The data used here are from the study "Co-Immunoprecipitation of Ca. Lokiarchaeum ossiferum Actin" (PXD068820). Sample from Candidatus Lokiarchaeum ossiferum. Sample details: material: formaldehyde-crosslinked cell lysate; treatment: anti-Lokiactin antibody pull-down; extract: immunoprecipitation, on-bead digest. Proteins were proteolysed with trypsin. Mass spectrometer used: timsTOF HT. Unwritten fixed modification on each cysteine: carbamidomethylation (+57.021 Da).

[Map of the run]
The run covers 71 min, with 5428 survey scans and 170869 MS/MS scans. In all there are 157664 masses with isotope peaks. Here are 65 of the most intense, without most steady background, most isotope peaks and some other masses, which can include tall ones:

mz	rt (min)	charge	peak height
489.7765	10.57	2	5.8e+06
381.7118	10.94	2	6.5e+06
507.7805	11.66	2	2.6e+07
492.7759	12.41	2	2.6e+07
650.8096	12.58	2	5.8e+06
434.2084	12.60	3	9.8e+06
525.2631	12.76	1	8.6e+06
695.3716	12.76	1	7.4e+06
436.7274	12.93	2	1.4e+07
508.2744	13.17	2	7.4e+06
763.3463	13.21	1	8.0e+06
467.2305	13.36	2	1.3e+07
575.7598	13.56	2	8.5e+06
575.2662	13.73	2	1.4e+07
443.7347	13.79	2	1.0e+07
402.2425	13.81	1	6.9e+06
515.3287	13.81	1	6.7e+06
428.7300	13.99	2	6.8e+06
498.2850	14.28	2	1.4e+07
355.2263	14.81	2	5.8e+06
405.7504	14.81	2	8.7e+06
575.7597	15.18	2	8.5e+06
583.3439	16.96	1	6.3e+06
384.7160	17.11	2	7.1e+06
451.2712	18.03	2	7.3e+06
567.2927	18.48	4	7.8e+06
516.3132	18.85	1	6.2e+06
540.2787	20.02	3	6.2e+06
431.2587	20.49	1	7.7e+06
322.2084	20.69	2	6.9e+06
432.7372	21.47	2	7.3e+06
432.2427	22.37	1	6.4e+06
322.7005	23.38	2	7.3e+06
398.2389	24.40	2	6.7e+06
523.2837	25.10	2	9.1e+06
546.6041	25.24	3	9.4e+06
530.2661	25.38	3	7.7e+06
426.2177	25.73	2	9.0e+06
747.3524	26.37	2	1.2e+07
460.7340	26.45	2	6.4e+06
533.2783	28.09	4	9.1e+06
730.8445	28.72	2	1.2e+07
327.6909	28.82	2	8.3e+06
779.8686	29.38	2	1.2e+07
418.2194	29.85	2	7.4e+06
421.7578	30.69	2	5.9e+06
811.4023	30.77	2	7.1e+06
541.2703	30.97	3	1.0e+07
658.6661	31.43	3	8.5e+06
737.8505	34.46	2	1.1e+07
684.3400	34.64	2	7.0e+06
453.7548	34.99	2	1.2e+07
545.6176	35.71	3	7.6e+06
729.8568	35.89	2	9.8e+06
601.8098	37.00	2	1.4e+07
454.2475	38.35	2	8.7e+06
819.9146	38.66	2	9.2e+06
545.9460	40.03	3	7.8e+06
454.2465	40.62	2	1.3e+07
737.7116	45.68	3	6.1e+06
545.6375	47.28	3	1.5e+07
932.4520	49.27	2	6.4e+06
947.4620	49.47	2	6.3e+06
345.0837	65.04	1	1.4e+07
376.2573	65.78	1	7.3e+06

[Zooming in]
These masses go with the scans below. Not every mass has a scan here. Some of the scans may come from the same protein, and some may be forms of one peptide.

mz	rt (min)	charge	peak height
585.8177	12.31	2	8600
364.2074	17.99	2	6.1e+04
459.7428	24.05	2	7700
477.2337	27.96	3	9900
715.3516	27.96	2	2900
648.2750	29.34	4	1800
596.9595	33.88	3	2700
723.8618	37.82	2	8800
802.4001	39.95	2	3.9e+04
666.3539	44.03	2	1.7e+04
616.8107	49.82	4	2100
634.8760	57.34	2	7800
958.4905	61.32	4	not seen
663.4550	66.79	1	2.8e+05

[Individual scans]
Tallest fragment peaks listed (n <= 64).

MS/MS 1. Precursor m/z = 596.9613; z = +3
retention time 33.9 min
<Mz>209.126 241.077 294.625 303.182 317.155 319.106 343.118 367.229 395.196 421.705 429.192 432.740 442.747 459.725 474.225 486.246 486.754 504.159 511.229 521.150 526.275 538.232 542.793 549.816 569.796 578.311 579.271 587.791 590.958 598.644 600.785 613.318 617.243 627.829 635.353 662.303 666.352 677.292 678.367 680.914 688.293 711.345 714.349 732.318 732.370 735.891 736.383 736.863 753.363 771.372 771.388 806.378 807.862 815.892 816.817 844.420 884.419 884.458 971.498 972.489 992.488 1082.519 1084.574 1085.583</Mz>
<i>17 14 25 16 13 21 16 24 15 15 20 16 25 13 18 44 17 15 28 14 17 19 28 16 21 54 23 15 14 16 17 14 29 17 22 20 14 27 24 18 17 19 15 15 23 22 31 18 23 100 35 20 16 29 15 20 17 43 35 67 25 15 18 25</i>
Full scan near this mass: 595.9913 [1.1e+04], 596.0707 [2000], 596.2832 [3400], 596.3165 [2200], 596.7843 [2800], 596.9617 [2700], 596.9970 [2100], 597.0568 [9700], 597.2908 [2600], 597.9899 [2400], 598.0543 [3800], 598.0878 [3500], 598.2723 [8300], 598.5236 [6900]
Hits:
1. TGCDSLAISIGTSHGANK (99%)
From: Fructose-bisphosphate aldolase class 2 (NEF87_000622, A0ABY6HN82)
Peak annotations: 319.106 -> b3 | 486.246 -> y10++ | 526.275 -> y5 | 542.793 -> y11++ | 569.796 -> y12-NH3++ | 578.311 -> y12++ | 590.958 -> p-H2O+++ | 678.367 -> y14++ | 714.349 -> y7 | 735.891 -> y15++ | 753.363 -> y8-H2O | 771.372 -> y8 | 815.892 -> y16++ | 844.420 -> y17++ | 884.458 -> y9 | 971.498 -> y10 | 1084.574 -> y11

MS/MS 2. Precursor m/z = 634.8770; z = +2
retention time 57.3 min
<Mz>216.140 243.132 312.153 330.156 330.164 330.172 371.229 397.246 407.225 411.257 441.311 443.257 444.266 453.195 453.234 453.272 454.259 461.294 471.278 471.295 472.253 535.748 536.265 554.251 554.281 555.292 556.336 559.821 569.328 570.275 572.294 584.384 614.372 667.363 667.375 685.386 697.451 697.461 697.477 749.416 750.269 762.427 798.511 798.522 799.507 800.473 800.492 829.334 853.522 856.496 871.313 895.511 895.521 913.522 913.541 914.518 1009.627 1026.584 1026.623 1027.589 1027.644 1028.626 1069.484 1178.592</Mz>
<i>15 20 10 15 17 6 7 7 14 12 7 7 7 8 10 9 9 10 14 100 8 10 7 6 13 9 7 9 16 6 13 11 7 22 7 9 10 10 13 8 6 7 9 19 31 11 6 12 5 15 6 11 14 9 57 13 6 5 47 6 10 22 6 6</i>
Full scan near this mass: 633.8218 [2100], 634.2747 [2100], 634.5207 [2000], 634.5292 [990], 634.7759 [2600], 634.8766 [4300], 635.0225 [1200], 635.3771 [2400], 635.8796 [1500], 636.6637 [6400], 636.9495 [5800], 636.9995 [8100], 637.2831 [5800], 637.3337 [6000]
Hits:
1. EILDTLIPNLK (99%)
From: Small ribosomal subunit protein uS5 (rps5, A0ABY6HUR8)
Peak annotations: 243.132 -> b2 | 453.234 -> b4-H2O | 454.259 -> y4-NH3 | 471.295 -> y4 | 554.281 -> b5-H2O | 572.294 -> b5 | 584.384 -> y5 | 667.363 -> b6-H2O | 685.386 -> b6 | 697.461 -> y6 | 798.511 -> y7 | 895.511 -> b8 | 895.521 -> y8-H2O | 913.541 -> y8 | 1026.623 -> y9

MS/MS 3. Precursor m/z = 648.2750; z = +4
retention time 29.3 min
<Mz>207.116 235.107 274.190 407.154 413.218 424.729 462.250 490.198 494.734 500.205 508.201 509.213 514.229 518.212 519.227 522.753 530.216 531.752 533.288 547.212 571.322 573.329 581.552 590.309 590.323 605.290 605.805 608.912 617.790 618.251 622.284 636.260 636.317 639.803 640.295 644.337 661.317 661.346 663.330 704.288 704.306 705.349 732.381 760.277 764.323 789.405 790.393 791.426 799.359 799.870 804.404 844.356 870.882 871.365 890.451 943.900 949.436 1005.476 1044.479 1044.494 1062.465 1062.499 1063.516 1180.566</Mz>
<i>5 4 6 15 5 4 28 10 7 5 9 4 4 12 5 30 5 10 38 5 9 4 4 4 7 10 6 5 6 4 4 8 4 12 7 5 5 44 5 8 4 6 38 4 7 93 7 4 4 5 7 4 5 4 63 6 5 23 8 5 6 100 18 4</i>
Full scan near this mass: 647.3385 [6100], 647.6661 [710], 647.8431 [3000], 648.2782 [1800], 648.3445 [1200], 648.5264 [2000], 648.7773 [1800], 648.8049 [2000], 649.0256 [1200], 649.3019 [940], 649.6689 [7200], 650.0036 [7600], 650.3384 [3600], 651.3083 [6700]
Hits:
1. RGCGSWECNCGGHHSIPFEASGK (60%)
From: Small ribosomal subunit protein uS5 (rps5, A0ABY6HUR8), if the peptide is right
Peak annotations: 424.729 -> y8++ | 500.205 -> b5-H2O | 518.212 -> b5 | 581.552 -> b15+++ | 704.288 -> b6 | 799.359 -> y15++ | 943.900 -> y17++

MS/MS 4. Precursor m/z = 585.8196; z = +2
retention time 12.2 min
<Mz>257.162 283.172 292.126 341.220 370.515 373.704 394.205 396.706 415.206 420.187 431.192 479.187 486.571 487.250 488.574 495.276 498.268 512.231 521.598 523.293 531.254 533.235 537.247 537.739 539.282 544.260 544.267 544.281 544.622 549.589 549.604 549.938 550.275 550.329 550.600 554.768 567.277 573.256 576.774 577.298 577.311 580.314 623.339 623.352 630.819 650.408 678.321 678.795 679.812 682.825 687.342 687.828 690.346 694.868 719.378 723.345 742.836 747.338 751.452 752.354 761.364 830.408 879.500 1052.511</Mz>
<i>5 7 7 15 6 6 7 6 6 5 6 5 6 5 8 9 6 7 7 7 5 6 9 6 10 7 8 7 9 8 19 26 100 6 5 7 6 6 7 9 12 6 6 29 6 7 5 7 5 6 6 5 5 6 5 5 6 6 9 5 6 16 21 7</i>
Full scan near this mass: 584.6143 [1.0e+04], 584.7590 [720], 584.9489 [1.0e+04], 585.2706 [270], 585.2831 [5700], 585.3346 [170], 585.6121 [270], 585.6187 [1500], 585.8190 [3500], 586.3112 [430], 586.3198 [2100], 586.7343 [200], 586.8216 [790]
Hits:
1. YQQKPGQPPK (55%)
Peak annotations: 292.126 -> b2 | 341.220 -> y3 | 420.187 -> b3 | 531.254 -> b4-NH3 | 577.298 -> p-NH3++ | 623.352 -> y6 | 751.452 -> y7 | 830.408 -> b7 | 879.500 -> y8

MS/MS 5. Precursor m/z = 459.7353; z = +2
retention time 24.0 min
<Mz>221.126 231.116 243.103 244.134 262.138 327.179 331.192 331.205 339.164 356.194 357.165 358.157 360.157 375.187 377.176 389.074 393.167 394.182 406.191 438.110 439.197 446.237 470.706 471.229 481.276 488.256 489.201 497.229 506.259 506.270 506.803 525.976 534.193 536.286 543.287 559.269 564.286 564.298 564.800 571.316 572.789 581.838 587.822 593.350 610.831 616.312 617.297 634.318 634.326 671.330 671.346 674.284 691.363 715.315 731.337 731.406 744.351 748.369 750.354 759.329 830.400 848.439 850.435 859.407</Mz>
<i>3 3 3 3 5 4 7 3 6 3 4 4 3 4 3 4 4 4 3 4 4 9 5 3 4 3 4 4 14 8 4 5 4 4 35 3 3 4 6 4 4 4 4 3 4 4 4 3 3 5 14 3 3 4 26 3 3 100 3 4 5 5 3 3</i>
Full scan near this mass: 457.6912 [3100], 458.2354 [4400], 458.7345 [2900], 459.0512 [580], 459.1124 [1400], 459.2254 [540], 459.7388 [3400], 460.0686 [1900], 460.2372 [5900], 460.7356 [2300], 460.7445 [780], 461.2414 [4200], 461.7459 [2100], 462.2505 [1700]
Hits:
1. AVNQLMDK (95%)
From: Uncharacterized protein (NEF87_002545, A0ABY6HRX1)
Peak annotations: 244.134 -> y2-H2O | 262.138 -> y2 | 356.194 -> int. NQL | 360.157 -> int. LMD | 488.256 -> y4-H2O | 506.259 -> y4 | 616.312 -> y5-H2O | 617.297 -> y5-NH3 | 634.326 -> y5 | 731.337 -> y6-NH3 | 748.369 -> y6 | 830.400 -> y7-NH3

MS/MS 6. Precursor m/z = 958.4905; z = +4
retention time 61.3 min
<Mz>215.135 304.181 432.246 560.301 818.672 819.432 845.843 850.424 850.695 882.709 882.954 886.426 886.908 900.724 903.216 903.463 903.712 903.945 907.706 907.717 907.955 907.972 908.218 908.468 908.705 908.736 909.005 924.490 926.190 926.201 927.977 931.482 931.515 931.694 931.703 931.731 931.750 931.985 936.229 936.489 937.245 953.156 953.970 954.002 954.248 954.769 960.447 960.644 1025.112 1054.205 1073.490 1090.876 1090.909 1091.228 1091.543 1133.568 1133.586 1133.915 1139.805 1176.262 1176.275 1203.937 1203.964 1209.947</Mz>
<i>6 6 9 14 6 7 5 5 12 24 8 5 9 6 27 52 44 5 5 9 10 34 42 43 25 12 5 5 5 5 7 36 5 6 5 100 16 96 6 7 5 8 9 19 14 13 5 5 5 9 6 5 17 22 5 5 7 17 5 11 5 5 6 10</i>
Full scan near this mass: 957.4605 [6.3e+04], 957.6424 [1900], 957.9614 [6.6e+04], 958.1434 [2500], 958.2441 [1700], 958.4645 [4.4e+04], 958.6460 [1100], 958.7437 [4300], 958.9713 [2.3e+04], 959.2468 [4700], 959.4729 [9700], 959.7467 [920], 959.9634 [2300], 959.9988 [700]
Hits: unassigned

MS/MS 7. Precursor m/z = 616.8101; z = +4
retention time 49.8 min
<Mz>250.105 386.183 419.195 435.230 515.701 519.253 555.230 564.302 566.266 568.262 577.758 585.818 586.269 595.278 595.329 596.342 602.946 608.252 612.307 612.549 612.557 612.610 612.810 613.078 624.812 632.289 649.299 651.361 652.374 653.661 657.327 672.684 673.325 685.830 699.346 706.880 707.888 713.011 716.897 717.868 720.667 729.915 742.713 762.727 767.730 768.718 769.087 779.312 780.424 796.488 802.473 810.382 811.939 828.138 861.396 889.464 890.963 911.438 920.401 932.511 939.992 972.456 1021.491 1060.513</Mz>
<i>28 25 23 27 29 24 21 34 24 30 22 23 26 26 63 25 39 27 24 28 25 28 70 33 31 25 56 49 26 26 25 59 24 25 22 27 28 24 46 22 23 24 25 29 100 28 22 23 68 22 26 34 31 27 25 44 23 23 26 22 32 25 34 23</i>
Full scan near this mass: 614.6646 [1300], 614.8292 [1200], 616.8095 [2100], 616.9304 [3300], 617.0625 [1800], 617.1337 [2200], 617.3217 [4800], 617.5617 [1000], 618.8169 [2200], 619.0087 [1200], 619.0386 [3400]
Hits:
1. YGDLHTAFEEIKEEGKDELLK (90%)
From: Translation initiation factor 2 subunit alpha (NEF87_001551, A0ABY6HP23)
Peak annotations: 568.262 -> b5-H2O | 585.818 -> y10-H2O++ | 586.269 -> b5 | 612.307 -> p-H2O++++ | 612.557 -> p-NH3++++ | 612.810 -> p-NH3++++ isotope | 651.361 -> y11++ | 672.684 -> y17+++ | 706.880 -> y12-H2O++ | 767.730 -> y20+++ | 780.424 -> y13++ | 802.473 -> y7 | 889.464 -> y15++ | 939.992 -> y16++

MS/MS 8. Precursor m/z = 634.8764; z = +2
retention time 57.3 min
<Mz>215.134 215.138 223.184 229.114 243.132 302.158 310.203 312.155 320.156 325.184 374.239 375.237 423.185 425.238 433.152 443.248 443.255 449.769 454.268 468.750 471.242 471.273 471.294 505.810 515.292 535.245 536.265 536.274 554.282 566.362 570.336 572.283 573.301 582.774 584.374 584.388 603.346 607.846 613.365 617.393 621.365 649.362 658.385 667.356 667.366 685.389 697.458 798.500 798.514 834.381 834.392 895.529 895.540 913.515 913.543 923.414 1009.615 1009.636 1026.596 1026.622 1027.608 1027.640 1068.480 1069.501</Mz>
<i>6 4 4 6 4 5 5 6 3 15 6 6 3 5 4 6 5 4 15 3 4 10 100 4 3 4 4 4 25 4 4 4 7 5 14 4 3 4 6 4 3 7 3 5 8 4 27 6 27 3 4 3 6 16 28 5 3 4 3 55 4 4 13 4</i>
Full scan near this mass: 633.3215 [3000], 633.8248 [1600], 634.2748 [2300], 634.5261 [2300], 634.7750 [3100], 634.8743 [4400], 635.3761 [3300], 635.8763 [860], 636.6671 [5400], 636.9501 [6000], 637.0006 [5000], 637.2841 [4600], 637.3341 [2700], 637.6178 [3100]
Same precursor as scan 2 and at about the same time. Shared peaks include that scan's b6, b8, y4, y5, y6, y7, y8 and y9.
Hits:
1. EILDTLIPNLK (99%)
From: Small ribosomal subunit protein uS5 (rps5, A0ABY6HUR8)
Peak annotations: 215.138 -> a2 | 243.132 -> b2 | 374.239 -> y3 | 443.248 -> a4 | 454.268 -> y4-NH3 | 471.242 -> b4 | 471.294 -> y4 | 554.282 -> b5-H2O | 572.283 -> b5 | 584.374 -> y5 | 667.366 -> b6-H2O | 685.389 -> b6 | 697.458 -> y6 | 798.514 -> y7 | 895.529 -> b8 | 913.543 -> y8 | 1026.622 -> y9

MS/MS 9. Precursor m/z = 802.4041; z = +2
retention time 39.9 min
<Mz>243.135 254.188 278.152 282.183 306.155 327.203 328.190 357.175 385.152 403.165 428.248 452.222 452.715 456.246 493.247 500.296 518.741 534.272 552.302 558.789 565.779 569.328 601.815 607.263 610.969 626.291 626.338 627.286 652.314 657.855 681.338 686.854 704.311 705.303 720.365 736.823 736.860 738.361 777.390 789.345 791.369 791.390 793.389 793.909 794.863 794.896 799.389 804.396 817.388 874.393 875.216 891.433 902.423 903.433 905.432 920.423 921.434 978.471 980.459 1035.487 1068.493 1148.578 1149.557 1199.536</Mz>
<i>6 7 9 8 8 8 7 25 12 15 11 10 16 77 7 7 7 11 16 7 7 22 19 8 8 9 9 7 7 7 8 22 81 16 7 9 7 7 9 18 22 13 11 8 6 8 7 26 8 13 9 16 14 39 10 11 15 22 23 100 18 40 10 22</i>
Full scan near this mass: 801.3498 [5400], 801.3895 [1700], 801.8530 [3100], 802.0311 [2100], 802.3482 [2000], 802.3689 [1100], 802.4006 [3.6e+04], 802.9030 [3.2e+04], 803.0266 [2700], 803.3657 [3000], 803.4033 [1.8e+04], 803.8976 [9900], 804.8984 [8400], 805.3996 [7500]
Hits:
1. IENVIGSNGSVEVMR (99%)
From: Translation initiation factor 2 subunit alpha (NEF87_001551, A0ABY6HP23)
Peak annotations: 243.135 -> b2 | 306.155 -> y2 | 327.203 -> int. NVI | 357.175 -> b3 | 428.248 -> a4 | 456.246 -> b4 | 534.272 -> y4 | 552.302 -> b5-NH3 | 565.779 -> y11-H2O++ | 569.328 -> b5 | 681.338 -> y13++ | 720.365 -> y6 | 736.860 -> y14-H2O++ | 777.390 -> y7 | 793.389 -> p-H2O++ | 793.909 -> p-NH3++ | 874.393 -> y8-NH3 | 891.433 -> y8 | 978.471 -> y9 | 1035.487 -> y10 | 1148.578 -> y11

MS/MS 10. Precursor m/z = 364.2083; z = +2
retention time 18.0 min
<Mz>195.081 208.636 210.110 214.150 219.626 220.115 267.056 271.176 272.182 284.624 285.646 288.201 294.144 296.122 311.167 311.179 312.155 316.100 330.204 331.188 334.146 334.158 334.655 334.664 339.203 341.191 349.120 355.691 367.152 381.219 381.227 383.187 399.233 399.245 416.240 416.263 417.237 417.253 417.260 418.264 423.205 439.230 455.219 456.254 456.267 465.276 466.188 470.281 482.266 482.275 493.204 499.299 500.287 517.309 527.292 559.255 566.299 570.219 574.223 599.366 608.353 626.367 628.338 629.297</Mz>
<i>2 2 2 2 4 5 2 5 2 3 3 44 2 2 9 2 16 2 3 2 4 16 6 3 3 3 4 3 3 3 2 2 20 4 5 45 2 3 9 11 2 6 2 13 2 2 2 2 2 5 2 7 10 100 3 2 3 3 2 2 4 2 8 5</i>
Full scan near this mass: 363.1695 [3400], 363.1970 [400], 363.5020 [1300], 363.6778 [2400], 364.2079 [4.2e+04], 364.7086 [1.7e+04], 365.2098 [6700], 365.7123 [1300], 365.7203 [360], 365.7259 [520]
Hits: not identified

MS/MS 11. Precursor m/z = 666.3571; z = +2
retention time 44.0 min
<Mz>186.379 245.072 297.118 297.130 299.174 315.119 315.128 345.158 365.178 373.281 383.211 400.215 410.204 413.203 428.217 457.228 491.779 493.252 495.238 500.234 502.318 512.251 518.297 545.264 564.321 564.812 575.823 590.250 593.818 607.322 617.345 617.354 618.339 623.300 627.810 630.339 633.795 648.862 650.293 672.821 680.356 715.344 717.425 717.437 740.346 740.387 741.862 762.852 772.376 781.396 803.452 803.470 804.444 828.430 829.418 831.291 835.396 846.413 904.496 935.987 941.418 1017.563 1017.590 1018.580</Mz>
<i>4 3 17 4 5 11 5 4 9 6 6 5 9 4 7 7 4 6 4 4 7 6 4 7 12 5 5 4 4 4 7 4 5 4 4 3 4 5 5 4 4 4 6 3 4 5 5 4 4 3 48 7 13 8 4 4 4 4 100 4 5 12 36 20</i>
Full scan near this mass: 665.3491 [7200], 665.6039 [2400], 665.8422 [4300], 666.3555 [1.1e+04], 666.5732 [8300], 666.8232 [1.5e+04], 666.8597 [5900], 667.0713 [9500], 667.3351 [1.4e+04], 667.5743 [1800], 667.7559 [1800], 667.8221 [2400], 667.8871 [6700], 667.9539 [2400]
Hits:
1. EGQITSVDEILK (99%)
From: Small ribosomal subunit protein uS5 (rps5, A0ABY6HUR8)
Peak annotations: 297.118 -> b3-H2O | 299.174 -> int. GQI | 315.128 -> b3 | 373.281 -> y3 | 410.204 -> b4-H2O | 428.217 -> b4 | 457.228 -> int. VDEI | 502.318 -> y4 | 564.321 -> y10-H2O++ | 564.812 -> y10-NH3++ | 617.354 -> y5 | 803.452 -> y7 | 904.496 -> y8 | 941.418 -> b9-H2O | 1017.590 -> y9

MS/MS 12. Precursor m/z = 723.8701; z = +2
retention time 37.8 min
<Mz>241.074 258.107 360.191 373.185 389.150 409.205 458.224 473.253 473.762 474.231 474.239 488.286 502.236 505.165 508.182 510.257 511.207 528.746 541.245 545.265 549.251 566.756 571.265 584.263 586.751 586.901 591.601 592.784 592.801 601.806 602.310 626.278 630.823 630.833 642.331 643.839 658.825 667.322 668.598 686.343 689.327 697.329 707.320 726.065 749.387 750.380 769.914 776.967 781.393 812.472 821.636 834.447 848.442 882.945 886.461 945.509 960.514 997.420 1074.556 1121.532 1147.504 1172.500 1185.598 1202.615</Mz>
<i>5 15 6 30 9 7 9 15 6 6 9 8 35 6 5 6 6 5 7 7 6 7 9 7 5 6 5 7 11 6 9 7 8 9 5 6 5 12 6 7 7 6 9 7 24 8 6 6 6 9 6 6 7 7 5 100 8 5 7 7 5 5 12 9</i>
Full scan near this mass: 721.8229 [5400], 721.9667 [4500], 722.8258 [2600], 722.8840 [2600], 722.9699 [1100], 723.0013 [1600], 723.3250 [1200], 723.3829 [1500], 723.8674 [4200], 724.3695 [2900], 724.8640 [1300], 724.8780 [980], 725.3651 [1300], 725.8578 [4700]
Hits:
1. IMQEPVYKPNLD (99%)
From: Uncharacterized protein (NEF87_002545, A0ABY6HRX1)
Peak annotations: 258.107 -> int. QE | 360.191 -> int. PVY | 373.185 -> b3 | 389.150 -> int. MQE | 458.224 -> y4 | 473.253 -> y8++ | 474.239 -> a4 | 488.286 -> int. PVYK | 502.236 -> b4 | 592.801 -> y10-H2O++ | 601.806 -> y10++ | 602.310 -> y10++ isotope | 658.825 -> y11-NH3++ | 667.322 -> y11++ | 749.387 -> y6 | 848.442 -> y7 | 945.509 -> y8 | 1074.556 -> y9 | 1185.598 -> y10-NH3 | 1202.615 -> y10

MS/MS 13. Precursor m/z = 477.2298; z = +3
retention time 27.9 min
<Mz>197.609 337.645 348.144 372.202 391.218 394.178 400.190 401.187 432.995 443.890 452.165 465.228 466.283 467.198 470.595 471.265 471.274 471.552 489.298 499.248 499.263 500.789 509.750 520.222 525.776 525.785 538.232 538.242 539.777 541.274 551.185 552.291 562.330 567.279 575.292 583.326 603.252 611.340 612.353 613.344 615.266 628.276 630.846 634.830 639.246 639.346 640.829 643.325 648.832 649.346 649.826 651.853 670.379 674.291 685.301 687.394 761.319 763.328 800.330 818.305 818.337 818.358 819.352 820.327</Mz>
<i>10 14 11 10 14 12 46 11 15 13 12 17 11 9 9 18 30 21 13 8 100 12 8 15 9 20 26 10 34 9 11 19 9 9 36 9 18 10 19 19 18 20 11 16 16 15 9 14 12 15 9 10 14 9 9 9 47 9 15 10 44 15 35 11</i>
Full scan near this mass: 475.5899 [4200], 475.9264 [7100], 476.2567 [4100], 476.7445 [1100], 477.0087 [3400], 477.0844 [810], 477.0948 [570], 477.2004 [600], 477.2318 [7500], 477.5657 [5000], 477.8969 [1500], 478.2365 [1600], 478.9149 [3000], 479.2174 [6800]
Hits:
1. NREVLGSANHAFD (99%)
From: Fructose-bisphosphate aldolase class 2 (NEF87_000622, A0ABY6HN82)
Peak annotations: 337.645 -> y6++ | 372.202 -> a3 | 400.190 -> b3 | 471.265 -> a4 | 471.552 -> p-NH3+++ | 499.263 -> b4 | 539.777 -> b10++ | 575.292 -> b11++ | 603.252 -> y5 | 612.353 -> b5 | 648.832 -> b12++ | 674.291 -> y6 | 761.319 -> y7 | 800.330 -> y8-H2O | 818.337 -> y8

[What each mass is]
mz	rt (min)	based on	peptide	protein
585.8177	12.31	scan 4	YQQKPGQPPK (uncertain)	-
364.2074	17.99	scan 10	not assigned	-
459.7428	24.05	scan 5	AVNQLMDK	Uncharacterized protein (A0ABY6HRX1)
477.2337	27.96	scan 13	NREVLGSANHAFD	Fructose-bisphosphate aldolase class 2 (A0ABY6HN82)
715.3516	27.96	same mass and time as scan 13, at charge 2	NREVLGSANHAFD	Fructose-bisphosphate aldolase class 2 (A0ABY6HN82)
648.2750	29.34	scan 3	RGCGSWECNCGGHHSIPFEASGK (uncertain)	rps5, if the peptide is right
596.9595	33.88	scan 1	TGCDSLAISIGTSHGANK	Fructose-bisphosphate aldolase class 2 (A0ABY6HN82)
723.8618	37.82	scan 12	IMQEPVYKPNLD	Uncharacterized protein (A0ABY6HRX1)
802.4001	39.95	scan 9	IENVIGSNGSVEVMR	Translation initiation factor 2 subunit alpha (A0ABY6HP23)
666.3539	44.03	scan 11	EGQITSVDEILK	rps5
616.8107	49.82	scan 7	YGDLHTAFEEIKEEGKDELLK	Translation initiation factor 2 subunit alpha (A0ABY6HP23)
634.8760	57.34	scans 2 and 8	EILDTLIPNLK	rps5
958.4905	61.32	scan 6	not assigned	-
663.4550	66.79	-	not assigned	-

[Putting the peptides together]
- Scans 1 and 13: 2 peptides of Fructose-bisphosphate aldolase class 2 (NEF87_000622, A0ABY6HN82). These scans cover residues 181-198 and 325-337 of its 337 residues.
- Scans 2, 8 and 11: 2 peptides of Small ribosomal subunit protein uS5 (rps5, A0ABY6HUR8). These scans cover residues 62-73 and 82-92 of its 249 residues. Scan 3 may belong here too.
- Scans 5 and 12: 2 peptides of Uncharacterized protein (NEF87_002545, A0ABY6HRX1). These scans cover residues 249-268 of its 268 residues.
- Scans 7 and 9: 2 peptides of Translation initiation factor 2 subunit alpha (NEF87_001551, A0ABY6HP23). These scans cover residues 138-158 and 255-269 of its 276 residues.